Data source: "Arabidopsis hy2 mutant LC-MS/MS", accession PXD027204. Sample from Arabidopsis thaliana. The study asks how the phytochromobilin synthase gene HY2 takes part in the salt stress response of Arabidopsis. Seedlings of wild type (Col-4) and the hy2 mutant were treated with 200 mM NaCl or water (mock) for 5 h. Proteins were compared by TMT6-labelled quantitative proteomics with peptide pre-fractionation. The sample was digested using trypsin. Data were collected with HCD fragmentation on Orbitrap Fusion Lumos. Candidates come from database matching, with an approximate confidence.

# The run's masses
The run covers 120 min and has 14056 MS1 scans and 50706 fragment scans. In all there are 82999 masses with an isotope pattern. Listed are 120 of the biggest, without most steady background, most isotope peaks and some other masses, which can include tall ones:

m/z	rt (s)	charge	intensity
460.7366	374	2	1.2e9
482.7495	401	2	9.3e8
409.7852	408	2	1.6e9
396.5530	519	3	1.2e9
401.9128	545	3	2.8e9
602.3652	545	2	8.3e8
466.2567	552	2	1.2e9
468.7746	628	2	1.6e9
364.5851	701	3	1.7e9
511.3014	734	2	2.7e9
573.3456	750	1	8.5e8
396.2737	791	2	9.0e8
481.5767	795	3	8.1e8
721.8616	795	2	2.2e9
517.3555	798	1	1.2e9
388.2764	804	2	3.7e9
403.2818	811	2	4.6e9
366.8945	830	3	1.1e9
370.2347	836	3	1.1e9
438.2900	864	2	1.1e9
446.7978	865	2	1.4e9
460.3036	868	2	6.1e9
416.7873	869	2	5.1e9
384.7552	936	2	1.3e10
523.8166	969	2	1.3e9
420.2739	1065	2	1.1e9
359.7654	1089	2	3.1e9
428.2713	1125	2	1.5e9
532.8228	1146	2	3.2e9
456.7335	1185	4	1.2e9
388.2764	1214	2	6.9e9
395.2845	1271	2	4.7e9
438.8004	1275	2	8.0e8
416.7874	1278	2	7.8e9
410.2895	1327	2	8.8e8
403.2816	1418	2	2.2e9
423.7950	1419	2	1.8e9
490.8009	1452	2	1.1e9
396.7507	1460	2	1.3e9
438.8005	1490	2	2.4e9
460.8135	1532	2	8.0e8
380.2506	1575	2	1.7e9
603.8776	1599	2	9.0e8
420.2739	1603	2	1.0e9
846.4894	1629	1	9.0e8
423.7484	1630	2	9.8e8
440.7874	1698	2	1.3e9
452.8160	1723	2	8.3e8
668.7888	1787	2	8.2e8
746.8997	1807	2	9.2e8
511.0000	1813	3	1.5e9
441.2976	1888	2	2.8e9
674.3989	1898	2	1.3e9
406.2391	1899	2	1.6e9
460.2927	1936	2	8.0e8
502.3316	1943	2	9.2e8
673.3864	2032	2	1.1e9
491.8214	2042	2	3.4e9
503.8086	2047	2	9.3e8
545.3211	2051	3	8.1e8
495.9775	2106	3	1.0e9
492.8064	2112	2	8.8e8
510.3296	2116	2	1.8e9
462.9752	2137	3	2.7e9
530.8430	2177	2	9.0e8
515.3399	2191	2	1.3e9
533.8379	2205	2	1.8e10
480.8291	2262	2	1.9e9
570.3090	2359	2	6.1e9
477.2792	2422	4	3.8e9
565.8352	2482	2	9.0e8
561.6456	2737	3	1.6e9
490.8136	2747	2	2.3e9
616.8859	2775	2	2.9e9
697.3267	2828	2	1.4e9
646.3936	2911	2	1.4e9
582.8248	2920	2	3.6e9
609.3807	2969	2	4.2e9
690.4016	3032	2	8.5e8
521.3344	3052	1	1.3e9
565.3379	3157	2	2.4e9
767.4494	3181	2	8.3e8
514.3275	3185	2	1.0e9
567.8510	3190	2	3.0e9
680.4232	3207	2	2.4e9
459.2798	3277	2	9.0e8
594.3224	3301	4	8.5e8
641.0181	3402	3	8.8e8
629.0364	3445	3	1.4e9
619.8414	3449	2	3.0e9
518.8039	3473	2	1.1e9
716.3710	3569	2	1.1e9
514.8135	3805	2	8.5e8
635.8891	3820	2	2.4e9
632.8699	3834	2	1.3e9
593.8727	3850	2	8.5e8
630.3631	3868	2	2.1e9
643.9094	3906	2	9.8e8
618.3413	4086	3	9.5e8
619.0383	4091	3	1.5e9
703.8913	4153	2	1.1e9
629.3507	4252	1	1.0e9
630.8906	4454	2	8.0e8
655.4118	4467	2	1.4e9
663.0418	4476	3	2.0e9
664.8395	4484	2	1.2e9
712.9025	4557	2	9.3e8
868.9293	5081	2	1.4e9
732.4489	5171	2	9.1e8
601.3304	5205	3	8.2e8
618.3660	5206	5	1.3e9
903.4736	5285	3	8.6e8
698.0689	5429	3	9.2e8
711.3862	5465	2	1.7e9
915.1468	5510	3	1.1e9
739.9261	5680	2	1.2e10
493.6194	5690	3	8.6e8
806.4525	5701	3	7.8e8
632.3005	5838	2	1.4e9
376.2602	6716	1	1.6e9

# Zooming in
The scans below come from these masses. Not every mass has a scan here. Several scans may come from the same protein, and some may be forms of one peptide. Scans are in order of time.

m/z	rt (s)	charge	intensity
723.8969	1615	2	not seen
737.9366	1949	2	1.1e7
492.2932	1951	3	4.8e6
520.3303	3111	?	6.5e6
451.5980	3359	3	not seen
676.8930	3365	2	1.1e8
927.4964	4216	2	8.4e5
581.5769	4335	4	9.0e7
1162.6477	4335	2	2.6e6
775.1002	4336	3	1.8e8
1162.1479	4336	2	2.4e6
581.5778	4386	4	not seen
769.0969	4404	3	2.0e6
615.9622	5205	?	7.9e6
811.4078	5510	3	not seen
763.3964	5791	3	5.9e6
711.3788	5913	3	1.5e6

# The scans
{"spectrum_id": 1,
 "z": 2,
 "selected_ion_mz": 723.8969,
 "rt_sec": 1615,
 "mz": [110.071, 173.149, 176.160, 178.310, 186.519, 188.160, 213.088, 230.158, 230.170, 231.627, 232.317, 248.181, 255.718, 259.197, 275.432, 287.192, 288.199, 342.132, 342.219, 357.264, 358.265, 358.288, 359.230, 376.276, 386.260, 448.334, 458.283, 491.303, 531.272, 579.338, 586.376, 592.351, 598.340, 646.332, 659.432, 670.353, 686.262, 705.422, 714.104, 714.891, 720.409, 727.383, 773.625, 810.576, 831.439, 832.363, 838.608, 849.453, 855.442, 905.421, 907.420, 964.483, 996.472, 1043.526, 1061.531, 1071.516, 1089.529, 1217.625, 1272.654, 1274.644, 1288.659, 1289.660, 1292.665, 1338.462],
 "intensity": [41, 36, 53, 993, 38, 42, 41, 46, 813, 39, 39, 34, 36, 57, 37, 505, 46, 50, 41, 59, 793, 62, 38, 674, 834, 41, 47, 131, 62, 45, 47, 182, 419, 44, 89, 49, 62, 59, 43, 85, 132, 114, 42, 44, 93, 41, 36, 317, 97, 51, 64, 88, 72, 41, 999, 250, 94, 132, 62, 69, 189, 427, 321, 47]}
Fragment matches:
mz,ion
376.276,y1
491.303,y2
592.351,y3
720.409,y4
849.453,y5
964.483,y6
1061.531,y7
531.272,y7(2+)
287.192,b1
386.260,b2
598.340,b4
727.383,b5
855.442,b6
1071.516,b8
831.439,y5-H2O
1043.526,y7-H2O
259.197,a1
358.265,a2
714.891,parent-H2O(2+)
213.088,int. PD
342.132,int. PDE
686.262,int. PDEQTD
230.170,cleaved tag
Sequence: [TMT6plex]-GVPDEQTDK[TMT6plex] (confidence 0.99)
Protein: NAD kinase 2, chloroplastic (NADK2, Q9C5W3)

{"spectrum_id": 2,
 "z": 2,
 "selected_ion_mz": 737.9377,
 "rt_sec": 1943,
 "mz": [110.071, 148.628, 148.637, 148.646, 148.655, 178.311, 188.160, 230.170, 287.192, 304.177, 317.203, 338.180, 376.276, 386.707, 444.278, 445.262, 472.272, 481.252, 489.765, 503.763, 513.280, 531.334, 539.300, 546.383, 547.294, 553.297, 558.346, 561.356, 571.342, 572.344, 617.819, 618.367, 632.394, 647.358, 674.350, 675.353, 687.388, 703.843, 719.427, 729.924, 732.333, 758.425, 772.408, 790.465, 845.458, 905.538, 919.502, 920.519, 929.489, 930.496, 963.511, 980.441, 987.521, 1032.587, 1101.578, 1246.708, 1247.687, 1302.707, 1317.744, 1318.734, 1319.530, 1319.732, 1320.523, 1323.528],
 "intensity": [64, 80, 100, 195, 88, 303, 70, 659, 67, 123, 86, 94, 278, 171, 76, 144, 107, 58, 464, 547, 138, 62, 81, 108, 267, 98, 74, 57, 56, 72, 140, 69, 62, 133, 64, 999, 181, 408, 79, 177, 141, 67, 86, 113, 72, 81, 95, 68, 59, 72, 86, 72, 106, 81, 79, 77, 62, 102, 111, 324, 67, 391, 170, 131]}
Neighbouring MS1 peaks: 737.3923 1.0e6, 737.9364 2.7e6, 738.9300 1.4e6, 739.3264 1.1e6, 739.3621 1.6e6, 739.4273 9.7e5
Fragment matches:
mz,ion
376.276,y1
546.383,y3
287.192,b1
472.272,b3
571.342,b4
929.489,b7
444.278,a3
230.170,cleaved tag
Sequence: [TMT6plex]-GGQVTQEGLK[TMT6plex] (confidence 0.90)
Protein: NAD kinase 2, chloroplastic (NADK2, Q9C5W3)
Looks chimeric with: [TMT6plex]-SQLEASAANK[TMT6plex] (2+), giving b2 445.262, b3 558.346, y3 561.356, y4 632.394, b4 687.388, y5 719.427, b5 758.425, y6 790.465, b6 845.458, y7 919.502, y8 1032.587, b9 1101.578

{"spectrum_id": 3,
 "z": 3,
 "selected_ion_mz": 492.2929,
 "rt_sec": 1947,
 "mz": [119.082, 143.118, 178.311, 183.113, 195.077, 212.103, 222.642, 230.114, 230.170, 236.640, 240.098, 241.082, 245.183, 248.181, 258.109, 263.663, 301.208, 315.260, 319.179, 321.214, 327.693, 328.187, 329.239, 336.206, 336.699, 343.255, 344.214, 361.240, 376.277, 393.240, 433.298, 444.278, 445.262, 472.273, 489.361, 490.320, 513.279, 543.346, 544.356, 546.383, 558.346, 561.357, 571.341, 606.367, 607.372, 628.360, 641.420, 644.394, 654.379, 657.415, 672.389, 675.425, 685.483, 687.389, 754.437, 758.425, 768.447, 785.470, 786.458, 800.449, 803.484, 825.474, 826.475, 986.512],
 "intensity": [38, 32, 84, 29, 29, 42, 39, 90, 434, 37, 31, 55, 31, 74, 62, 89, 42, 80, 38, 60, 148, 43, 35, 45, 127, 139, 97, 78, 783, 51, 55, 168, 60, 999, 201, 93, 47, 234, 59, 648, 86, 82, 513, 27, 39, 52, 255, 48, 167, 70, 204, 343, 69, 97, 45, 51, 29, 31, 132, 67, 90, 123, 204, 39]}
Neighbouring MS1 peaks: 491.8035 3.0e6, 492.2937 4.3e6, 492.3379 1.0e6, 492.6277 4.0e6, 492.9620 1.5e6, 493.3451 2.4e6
Same neutral mass as scan 2, in a different charge state and at about the same time. Recurring here: scan 2's b3, b4, y1 and y3.
Fragment matches:
mz,ion
376.277,y1
489.361,y2
245.183,y2(2+)
546.383,y3
675.425,y4
803.484,y5
344.214,b2
472.273,b3
571.341,b4
672.389,b5
800.449,b6
986.512,b8
657.415,y4-H2O
785.470,y5-H2O
786.458,y5-NH3
393.240,y5-H2O(2+)
654.379,b5-H2O
444.278,a3
543.346,a4
644.394,a5
212.103,int. TQ-H2O
230.114,int. TQ
240.098,int. QE-H2O
258.109,int. QE
230.170,cleaved tag
Sequence: [TMT6plex]-GGQVTQEGLK[TMT6plex] (confidence 0.99)
Protein: NAD kinase 2, chloroplastic (NADK2, Q9C5W3)

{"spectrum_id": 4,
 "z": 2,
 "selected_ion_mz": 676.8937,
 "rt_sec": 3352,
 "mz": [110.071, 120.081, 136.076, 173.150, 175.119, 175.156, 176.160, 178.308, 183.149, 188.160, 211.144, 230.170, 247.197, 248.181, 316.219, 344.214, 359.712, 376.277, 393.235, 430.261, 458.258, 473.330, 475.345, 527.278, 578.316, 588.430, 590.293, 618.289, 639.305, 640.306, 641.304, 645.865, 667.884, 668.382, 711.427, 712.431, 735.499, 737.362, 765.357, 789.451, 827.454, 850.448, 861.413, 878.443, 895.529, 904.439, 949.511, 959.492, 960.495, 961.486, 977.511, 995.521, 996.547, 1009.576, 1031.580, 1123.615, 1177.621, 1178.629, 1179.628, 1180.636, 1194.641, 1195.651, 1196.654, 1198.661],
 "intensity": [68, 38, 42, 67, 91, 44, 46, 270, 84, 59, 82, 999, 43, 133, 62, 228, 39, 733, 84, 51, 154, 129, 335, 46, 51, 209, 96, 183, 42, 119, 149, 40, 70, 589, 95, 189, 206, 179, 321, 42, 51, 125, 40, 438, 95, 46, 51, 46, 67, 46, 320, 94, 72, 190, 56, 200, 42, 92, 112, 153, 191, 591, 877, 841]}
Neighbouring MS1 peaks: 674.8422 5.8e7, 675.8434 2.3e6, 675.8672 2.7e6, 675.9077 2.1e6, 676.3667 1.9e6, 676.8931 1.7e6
Fragment matches:
mz,ion
376.277,y1
475.345,y2
588.430,y3
735.499,y4
895.529,y5
1009.576,y6
344.214,b1
458.258,b2
618.289,b3
765.357,b4
878.443,b5
977.511,b6
861.413,b5-NH3
959.492,b6-H2O
316.219,a1
430.261,a2
590.293,a3
737.362,a4
850.448,a5
949.511,a6
667.884,parent-H2O(2+)
668.382,parent-NH3(2+)
120.081,immonium F
230.170,cleaved tag
Sequence: [TMT6plex]-NNC[Carbamidomethyl]FLVK[TMT6plex] (confidence 0.99)
Protein: Large ribosomal subunit protein eL28z (RPL28A, O82204) (or a close relative)

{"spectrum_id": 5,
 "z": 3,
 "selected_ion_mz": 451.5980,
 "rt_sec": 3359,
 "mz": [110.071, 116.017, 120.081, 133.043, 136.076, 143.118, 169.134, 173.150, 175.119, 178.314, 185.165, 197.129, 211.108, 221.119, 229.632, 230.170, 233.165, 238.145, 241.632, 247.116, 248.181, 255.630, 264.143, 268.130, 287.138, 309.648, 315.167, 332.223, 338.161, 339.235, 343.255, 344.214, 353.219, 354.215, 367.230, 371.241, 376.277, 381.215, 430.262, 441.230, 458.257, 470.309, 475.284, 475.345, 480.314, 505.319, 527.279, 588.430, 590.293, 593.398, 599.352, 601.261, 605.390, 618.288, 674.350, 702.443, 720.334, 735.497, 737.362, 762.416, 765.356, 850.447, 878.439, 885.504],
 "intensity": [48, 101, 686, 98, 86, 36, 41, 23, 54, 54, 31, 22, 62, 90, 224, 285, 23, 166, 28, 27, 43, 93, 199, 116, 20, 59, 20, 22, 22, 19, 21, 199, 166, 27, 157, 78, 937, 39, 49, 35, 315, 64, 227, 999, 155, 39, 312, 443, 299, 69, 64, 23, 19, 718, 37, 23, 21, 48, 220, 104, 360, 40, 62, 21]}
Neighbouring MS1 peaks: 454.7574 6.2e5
The same neutral mass as scan 4, in a different charge state and at about the same time. Shared peaks include scan 4's b2, b3, b4, b5, y1, y2, y3 and y4.
Fragment matches:
mz,ion
376.277,y1
475.345,y2
588.430,y3
735.497,y4
344.214,b1
458.257,b2
618.288,b3
765.356,b4
878.439,b5
441.230,b2-NH3
601.261,b3-NH3
430.262,a2
590.293,a3
737.362,a4
850.447,a5
120.081,immonium F
133.043,immonium C(cam)
230.170,cleaved tag
Sequence: [TMT6plex]-NNC[Carbamidomethyl]FLVK[TMT6plex] (confidence 0.99)
Protein: Large ribosomal subunit protein eL28z (RPL28A, O82204) (or a close relative)

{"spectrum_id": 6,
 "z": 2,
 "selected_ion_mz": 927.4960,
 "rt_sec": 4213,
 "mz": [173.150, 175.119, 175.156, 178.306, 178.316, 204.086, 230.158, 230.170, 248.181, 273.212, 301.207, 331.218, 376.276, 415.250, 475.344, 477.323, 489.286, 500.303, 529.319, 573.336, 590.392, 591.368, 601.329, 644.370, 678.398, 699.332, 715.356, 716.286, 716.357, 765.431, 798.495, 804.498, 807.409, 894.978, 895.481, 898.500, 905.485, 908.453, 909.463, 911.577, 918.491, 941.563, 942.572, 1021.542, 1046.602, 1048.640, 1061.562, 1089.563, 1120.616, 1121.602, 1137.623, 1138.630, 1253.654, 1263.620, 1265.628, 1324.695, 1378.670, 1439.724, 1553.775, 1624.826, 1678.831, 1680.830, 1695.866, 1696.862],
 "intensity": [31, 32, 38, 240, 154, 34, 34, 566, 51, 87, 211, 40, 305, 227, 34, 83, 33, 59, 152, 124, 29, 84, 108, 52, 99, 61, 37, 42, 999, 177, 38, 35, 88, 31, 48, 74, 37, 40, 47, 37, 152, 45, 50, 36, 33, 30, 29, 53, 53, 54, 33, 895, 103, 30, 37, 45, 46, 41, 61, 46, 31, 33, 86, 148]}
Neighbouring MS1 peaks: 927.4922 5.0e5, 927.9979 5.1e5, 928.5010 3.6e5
Fragment matches:
mz,ion
376.276,y1
477.323,y2
591.368,y3
678.398,y4
765.431,y5
1138.630,y8
1253.654,y9
1439.724,y10
1553.775,y11
301.207,b1
415.250,b2
601.329,b3
716.357,b4
1089.563,b7
1263.620,b9
1120.616,y8-H2O
1121.602,y8-NH3
699.332,b4-NH3
909.463,b6-NH3
273.212,a1
573.336,a3
1061.562,a7
918.491,parent-H2O(2+)
230.170,cleaved tag
Sequence: [TMT6plex]-ANWDPIYSSNTK[TMT6plex] (confidence 0.99)
Protein: NAD kinase 2, chloroplastic (NADK2, Q9C5W3)

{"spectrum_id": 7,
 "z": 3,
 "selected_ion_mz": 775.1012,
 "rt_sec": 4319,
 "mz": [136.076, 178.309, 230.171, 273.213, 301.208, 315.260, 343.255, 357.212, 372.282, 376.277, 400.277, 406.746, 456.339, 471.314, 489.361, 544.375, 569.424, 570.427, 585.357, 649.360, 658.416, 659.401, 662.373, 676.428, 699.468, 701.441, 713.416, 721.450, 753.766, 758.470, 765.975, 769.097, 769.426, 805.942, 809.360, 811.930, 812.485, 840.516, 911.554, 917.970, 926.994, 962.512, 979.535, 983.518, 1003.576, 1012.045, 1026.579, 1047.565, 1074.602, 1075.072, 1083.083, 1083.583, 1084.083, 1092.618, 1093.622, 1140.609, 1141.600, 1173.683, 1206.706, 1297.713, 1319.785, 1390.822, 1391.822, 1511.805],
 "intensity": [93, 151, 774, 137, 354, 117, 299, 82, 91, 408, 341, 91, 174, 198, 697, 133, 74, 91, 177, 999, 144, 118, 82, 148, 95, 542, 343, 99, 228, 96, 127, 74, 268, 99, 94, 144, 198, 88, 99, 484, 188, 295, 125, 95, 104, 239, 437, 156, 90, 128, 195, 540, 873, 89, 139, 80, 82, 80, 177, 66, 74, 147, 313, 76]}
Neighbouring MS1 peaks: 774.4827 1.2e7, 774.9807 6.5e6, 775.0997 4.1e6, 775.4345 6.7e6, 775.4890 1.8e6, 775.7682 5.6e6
Fragment matches:
mz,ion
376.277,y1
489.361,y2
701.441,y4
1297.713,y8
649.360,y8(2+)
1511.805,y10
805.942,y11(2+)
926.994,y13(2+)
962.512,y14(2+)
1012.045,y15(2+)
301.208,b1
400.277,b2
471.314,b3
585.357,b4
713.416,b5
812.485,b6
911.554,b7
1026.579,b8
811.930,b12(2+)
917.970,b14(2+)
840.516,y5-NH3
1003.576,y6-NH3
273.213,a1
372.282,a2
769.097,parent-H2O(3+)
769.426,parent-NH3(3+)
136.076,immonium Y
230.171,cleaved tag
Sequence: [TMT6plex]-AVANQVVDNYYRPDLK[TMT6plex] (confidence 0.99)
Protein: Large ribosomal subunit protein eL28z (RPL28A, O82204)

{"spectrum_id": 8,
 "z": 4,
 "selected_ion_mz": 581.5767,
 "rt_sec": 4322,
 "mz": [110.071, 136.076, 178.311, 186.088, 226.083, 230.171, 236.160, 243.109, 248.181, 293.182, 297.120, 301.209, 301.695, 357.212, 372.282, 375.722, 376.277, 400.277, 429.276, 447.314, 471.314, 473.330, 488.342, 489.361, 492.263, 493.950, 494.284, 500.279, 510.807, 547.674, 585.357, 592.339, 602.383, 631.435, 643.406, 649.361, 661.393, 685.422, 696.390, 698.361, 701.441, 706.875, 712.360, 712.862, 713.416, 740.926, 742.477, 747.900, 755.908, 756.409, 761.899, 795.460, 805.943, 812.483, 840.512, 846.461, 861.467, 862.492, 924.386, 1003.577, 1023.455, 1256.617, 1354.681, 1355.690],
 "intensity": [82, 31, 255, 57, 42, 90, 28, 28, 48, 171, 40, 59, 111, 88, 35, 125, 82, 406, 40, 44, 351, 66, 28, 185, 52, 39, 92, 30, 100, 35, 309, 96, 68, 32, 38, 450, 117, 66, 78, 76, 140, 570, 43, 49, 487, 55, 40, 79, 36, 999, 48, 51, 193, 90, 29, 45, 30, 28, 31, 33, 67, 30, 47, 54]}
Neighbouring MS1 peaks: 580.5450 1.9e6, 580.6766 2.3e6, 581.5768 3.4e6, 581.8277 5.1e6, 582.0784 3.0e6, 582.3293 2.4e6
Same neutral mass as scan 7, in a different charge state and at about the same time. Shared peaks include scan 7's b4, b5, b6, y1, y2, y4, y8(2+) and y11(2+).
Fragment matches:
mz,ion
376.277,y1
489.361,y2
701.441,y4
429.276,y5(2+)
510.807,y6(2+)
592.339,y7(2+)
649.361,y8(2+)
706.875,y9(2+)
756.409,y10(2+)
805.943,y11(2+)
301.209,b1
400.277,b2
471.314,b3
585.357,b4
713.416,b5
812.483,b6
840.512,y5-NH3
1003.577,y6-NH3
698.361,y9-NH3(2+)
747.900,y10-NH3(2+)
861.467,y12-NH3(2+)
696.390,b5-NH3
795.460,b6-NH3
372.282,a2
685.422,a5
186.088,int. AN
243.109,int. NQ
136.076,immonium Y
230.171,cleaved tag
Sequence: [TMT6plex]-AVANQVVDNYYRPDLK[TMT6plex] (confidence 0.99)
Protein: Large ribosomal subunit protein eL28z (RPL28A, O82204)

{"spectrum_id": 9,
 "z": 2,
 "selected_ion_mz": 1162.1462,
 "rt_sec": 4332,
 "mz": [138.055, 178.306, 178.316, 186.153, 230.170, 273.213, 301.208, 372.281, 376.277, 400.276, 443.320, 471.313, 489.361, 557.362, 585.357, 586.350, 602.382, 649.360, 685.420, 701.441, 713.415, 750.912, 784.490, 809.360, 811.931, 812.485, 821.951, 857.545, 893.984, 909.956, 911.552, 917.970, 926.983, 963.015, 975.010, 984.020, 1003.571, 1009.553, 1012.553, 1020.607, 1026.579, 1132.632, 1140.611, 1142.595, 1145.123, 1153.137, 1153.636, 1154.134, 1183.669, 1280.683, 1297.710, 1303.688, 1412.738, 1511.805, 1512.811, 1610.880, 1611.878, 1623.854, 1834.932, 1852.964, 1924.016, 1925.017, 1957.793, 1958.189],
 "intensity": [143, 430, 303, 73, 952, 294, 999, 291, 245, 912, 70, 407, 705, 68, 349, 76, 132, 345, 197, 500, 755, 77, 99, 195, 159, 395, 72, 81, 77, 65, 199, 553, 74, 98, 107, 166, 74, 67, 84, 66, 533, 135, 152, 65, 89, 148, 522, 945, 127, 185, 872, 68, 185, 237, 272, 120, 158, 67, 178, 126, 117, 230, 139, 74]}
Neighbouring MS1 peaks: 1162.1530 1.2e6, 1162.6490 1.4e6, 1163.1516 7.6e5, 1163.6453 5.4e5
The same neutral mass as scan 8, at another charge and at about the same time. Recurring here: that scan's b3, b4, b5, b6, y1, y2, y4 and y8(2+).
Fragment matches:
mz,ion
376.277,y1
489.361,y2
701.441,y4
857.545,y5
1020.607,y6
1183.669,y7
1297.710,y8
649.360,y8(2+)
1412.738,y9
1511.805,y10
1610.880,y11
1852.964,y13
1924.016,y14
301.208,b1
400.276,b2
471.313,b3
585.357,b4
713.415,b5
812.485,b6
911.552,b7
1026.579,b8
1303.688,b10
811.931,b12(2+)
1834.932,b14
917.970,b14(2+)
1003.571,y6-NH3
1280.683,y8-NH3
1009.553,b8-NH3
273.213,a1
372.281,a2
443.320,a3
557.362,a4
685.420,a5
784.490,a6
1153.137,parent-H2O(2+)
1153.636,parent-NH3(2+)
230.170,cleaved tag
1154.134,parent-NH3(2+) 13C
1512.811,y10 13C
1611.878,y11 13C
1925.017,y14 13C
Sequence: [TMT6plex]-AVANQVVDNYYRPDLK[TMT6plex] (confidence 0.99)
Protein: Large ribosomal subunit protein eL28z (RPL28A, O82204)

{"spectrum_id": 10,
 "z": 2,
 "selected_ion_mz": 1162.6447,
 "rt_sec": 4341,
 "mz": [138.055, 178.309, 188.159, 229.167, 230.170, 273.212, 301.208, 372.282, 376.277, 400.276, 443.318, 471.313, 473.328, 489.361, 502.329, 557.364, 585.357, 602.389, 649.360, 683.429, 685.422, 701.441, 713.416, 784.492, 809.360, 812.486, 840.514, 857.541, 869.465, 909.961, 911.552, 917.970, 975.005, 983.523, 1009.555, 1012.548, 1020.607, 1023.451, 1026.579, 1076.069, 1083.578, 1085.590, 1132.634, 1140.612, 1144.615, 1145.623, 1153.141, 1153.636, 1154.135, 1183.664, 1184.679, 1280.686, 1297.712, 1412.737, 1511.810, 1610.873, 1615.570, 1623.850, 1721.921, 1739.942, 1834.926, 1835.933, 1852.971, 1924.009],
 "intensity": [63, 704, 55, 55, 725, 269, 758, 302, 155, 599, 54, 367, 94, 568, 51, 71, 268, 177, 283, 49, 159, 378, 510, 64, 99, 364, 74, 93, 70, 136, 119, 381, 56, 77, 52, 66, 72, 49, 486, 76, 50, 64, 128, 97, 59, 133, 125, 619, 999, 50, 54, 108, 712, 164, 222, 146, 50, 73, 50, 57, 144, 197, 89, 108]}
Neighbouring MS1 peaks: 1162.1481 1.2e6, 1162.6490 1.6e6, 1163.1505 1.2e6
Fragment matches:
mz,ion
376.277,y1
489.361,y2
701.441,y4
857.541,y5
1020.607,y6
1183.664,y7
1297.712,y8
649.360,y8(2+)
1412.737,y9
1511.810,y10
1610.873,y11
1852.971,y13
1924.009,y14
301.208,b1
400.276,b2
471.313,b3
585.357,b4
713.416,b5
812.486,b6
911.552,b7
1026.579,b8
1140.612,b9
1834.926,b14
917.970,b14(2+)
683.429,y4-H2O
840.514,y5-NH3
1280.686,y8-NH3
1721.921,y12-NH3
1009.555,b8-NH3
273.212,a1
372.282,a2
443.318,a3
557.364,a4
685.422,a5
784.492,a6
1153.141,parent-H2O(2+)
1153.636,parent-NH3(2+)
230.170,cleaved tag
1154.135,parent-NH3(2+) 13C
1835.933,b14 13C
Sequence: [TMT6plex]-AVANQVVDNYYRPDLK[TMT6plex] picked at isotope +1 (confidence 0.99)
Protein: Large ribosomal subunit protein eL28z (RPL28A, O82204)

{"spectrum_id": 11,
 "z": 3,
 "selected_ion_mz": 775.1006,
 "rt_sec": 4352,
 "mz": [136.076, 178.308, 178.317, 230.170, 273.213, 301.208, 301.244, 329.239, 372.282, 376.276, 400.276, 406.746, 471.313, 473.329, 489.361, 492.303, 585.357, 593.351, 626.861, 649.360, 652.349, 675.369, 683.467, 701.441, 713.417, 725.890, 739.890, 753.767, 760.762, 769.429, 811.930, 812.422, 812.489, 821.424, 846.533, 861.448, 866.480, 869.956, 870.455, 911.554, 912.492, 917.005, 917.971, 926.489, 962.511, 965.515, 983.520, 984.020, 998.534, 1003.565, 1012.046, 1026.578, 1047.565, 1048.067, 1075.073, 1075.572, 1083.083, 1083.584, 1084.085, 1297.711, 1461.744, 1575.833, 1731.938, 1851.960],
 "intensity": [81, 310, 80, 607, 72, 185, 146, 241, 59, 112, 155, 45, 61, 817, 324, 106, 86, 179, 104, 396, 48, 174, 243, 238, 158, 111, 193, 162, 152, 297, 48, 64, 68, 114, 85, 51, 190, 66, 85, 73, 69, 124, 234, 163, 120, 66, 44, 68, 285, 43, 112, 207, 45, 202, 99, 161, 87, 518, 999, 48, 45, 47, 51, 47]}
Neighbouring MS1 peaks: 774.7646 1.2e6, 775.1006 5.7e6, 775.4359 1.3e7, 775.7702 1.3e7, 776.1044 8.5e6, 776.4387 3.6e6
Same precursor as scan 7. The peaks in common include that scan's b14(2+), y1, y2, y4, y8, y8(2+), y14(2+) and y15(2+).
Fragment matches:
mz,ion
376.276,y1
489.361,y2
701.441,y4
1297.711,y8
649.360,y8(2+)
962.511,y14(2+)
1012.046,y15(2+)
301.208,b1
400.276,b2
471.313,b3
585.357,b4
713.417,b5
812.489,b6
911.554,b7
1026.578,b8
811.930,b12(2+)
917.971,b14(2+)
965.515,b15-H2O(2+)
273.213,a1
372.282,a2
769.429,parent-NH3(3+)
136.076,immonium Y
230.170,cleaved tag
Sequence: [TMT6plex]-AVANQVVDNYYRPDLK[TMT6plex] (confidence 0.99)
Protein: Large ribosomal subunit protein eL28z (RPL28A, O82204)

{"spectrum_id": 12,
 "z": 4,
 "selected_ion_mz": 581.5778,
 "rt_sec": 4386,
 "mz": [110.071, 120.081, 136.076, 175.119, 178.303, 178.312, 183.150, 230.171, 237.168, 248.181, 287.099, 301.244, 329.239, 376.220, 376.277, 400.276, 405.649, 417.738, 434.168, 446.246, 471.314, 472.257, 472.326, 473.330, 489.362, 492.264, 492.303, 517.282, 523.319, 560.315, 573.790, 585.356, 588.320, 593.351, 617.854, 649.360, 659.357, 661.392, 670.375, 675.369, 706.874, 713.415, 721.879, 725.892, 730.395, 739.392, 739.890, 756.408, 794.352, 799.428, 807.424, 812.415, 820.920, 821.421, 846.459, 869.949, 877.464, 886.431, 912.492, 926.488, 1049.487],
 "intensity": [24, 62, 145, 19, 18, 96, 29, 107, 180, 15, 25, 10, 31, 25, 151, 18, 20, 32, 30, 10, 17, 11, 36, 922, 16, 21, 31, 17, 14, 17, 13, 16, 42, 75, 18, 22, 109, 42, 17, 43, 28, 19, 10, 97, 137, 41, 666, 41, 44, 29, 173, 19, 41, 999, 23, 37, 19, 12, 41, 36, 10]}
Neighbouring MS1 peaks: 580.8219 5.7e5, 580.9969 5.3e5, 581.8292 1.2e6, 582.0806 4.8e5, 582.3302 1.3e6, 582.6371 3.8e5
Same neutral mass as scan 7, at another charge. Shared peaks include that scan's b2, b3, b4, b5, y1, y2 and y8(2+).
Fragment matches:
mz,ion
376.277,y1
489.362,y2
649.360,y8(2+)
706.874,y9(2+)
756.408,y10(2+)
400.276,b2
471.314,b3
585.356,b4
713.415,b5
136.076,immonium Y
230.171,cleaved tag
Sequence: [TMT6plex]-AVANQVVDNYYRPDLK[TMT6plex] (confidence 0.90)
Protein: Large ribosomal subunit protein eL28z (RPL28A, O82204)

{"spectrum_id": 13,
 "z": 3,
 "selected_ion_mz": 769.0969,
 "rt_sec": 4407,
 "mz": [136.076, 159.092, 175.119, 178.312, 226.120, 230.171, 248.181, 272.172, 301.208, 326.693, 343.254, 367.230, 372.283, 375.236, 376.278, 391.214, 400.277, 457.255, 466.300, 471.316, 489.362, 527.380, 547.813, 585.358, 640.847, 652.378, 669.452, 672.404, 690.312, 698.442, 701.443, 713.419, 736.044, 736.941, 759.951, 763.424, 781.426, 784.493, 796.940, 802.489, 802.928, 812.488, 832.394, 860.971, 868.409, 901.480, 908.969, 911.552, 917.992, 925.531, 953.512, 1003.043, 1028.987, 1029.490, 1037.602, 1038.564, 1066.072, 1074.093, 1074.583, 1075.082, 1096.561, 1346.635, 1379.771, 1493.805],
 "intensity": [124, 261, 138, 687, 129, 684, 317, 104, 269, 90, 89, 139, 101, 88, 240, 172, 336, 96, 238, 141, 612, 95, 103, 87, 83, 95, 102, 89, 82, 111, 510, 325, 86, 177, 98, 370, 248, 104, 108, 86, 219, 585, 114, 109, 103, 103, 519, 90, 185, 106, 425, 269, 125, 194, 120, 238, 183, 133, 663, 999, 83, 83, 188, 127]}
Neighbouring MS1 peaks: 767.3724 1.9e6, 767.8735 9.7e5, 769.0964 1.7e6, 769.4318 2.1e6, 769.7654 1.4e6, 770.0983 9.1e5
Against scan 8, the neutral mass is about 18.01 Da lighter. Shared peaks include scan 8's b2, b3, b4, b5, b6, y1, y2 and y4. Shifted by that mass, divided by the ion's charge: scan 8's y11(2+) to 796.940.
Fragment matches:
mz,ion
376.278,y1
489.362,y2
701.443,y4
1493.805,y10
796.940,y11(2+)
860.971,y12(2+)
917.992,y13(2+)
953.512,y14(2+)
1003.043,y15(2+)
301.208,b1
400.277,b2
471.316,b3
585.358,b4
713.419,b5
812.488,b6
911.552,b7
802.928,b12(2+)
908.969,b14(2+)
640.847,y8-NH3(2+)
372.283,a2
784.493,a6
763.424,parent-NH3(3+)
136.076,immonium Y
230.171,cleaved tag
Sequence: [TMT6plex]-AVANQVVD[Dehydrated]NYYRPDLK[TMT6plex] (confidence 0.85)
Protein: Large ribosomal subunit protein eL28z (RPL28A, O82204)

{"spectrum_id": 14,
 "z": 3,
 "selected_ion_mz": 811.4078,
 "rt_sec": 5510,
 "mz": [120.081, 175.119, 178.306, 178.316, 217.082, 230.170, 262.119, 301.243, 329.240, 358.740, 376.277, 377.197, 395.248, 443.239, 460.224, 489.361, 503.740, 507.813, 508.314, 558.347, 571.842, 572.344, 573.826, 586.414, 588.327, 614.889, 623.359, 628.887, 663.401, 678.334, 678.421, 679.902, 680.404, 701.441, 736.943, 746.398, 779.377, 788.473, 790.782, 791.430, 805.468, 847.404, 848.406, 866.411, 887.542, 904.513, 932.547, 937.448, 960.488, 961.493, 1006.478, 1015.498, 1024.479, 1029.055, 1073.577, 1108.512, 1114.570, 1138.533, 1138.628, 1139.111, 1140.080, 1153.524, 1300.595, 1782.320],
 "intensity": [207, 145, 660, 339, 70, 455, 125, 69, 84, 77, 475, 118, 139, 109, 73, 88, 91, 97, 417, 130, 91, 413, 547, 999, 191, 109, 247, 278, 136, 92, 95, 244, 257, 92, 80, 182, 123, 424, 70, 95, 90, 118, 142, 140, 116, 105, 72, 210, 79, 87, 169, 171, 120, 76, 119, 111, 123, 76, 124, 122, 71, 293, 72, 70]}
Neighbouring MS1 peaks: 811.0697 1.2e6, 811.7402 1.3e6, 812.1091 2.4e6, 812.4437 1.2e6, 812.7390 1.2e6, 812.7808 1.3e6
Fragment matches:
mz,ion
376.277,y1
489.361,y2
586.414,y3
701.441,y4
788.473,y5
887.542,y6
678.334,b4
779.377,b5
866.411,b6
937.448,b7
1024.479,b8
1153.524,b9
1300.595,b10
848.406,b6-H2O
1006.478,b8-H2O
120.081,immonium F
230.170,cleaved tag
Sequence: [TMT6plex]-FEGDTSASEFNMVSDPLK[TMT6plex] (confidence 0.99)
Protein: NAD kinase 2, chloroplastic (NADK2, Q9C5W3)
Looks chimeric with: [TMT6plex]-SK[TMT6plex]DIEDVLILSGDHLYR (3+), giving y1 175.119, y4 588.327, y7 847.404, y8 960.488, y9 1073.577

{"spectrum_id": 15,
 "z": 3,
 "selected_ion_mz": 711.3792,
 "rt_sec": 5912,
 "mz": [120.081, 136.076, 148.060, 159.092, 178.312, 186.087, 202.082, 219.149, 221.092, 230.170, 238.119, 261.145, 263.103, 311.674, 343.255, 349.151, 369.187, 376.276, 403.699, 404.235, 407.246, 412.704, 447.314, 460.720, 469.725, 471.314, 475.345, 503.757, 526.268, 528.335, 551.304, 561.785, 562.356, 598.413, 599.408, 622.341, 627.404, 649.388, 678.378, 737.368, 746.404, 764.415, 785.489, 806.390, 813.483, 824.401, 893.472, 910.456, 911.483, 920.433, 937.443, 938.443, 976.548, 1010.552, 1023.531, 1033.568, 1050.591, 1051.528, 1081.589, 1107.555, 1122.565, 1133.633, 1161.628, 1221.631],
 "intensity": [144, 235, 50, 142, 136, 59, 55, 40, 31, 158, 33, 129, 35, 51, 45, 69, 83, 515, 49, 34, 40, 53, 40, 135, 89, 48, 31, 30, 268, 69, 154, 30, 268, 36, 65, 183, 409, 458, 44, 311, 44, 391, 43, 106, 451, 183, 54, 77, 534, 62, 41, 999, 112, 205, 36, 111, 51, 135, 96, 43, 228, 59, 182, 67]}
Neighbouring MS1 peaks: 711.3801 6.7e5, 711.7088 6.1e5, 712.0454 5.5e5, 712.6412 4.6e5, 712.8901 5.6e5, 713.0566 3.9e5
Fragment matches:
mz,ion
376.276,y1
562.356,y2
649.388,y3
764.415,y4
911.483,y5
1010.552,y6
1081.589,y7
404.235,b2
551.304,b3
622.341,b4
737.368,b5
824.401,b6
938.443,b7
1051.528,b8
1122.565,b9
1221.631,b10
746.404,y4-H2O
893.472,y5-H2O
806.390,b6-H2O
920.433,b7-H2O
1023.531,a8
202.082,int. SN
263.103,int. FD
120.081,immonium F
159.092,immonium W
230.170,cleaved tag
Sequence: [TMT6plex]-SSFADSNLAVFDSWK[TMT6plex] (confidence 0.90)
Protein: Receptor-like protein kinase 7 (RLK7, F4I2N7)

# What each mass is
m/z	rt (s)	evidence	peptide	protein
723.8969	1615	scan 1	[TMT6plex]-GVPDEQTDK[TMT6plex]	NADK2
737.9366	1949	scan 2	[TMT6plex]-GGQVTQEGLK[TMT6plex]	NADK2
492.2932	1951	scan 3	[TMT6plex]-GGQVTQEGLK[TMT6plex]	NADK2
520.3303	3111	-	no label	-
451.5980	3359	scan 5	[TMT6plex]-NNC[Carbamidomethyl]FLVK[TMT6plex]	RPL28A (or a close relative)
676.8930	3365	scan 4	[TMT6plex]-NNC[Carbamidomethyl]FLVK[TMT6plex]	RPL28A (or a close relative)
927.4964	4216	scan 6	[TMT6plex]-ANWDPIYSSNTK[TMT6plex]	NADK2
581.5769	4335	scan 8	[TMT6plex]-AVANQVVDNYYRPDLK[TMT6plex]	RPL28A
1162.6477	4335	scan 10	[TMT6plex]-AVANQVVDNYYRPDLK[TMT6plex] picked at isotope +1	RPL28A
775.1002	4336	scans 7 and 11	[TMT6plex]-AVANQVVDNYYRPDLK[TMT6plex]	RPL28A
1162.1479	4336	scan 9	[TMT6plex]-AVANQVVDNYYRPDLK[TMT6plex]	RPL28A
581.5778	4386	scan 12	[TMT6plex]-AVANQVVDNYYRPDLK[TMT6plex]	RPL28A
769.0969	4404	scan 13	[TMT6plex]-AVANQVVD[Dehydrated]NYYRPDLK[TMT6plex]	RPL28A
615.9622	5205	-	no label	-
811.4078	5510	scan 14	[TMT6plex]-FEGDTSASEFNMVSDPLK[TMT6plex]	NADK2
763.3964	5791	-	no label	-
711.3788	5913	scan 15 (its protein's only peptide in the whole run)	[TMT6plex]-SSFADSNLAVFDSWK[TMT6plex]	RLK7 (rests on one peptide)

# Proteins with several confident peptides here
- Scans 1, 2, 3, 6 and 14: 4 peptides of NAD kinase 2, chloroplastic (NADK2, Q9C5W3). These scans cover residues 252-263, 278-287, 412-420 and 442-459 of its 985 residues.
- Scans 4, 5, 7, 8, 9, 10, 11, 12 and 13: 2 peptides of Large ribosomal subunit protein eL28z (RPL28A, O82204). These scans cover residues 16-22 and 100-115 of its 143 residues. 1 of the peptides could also come from a close relative.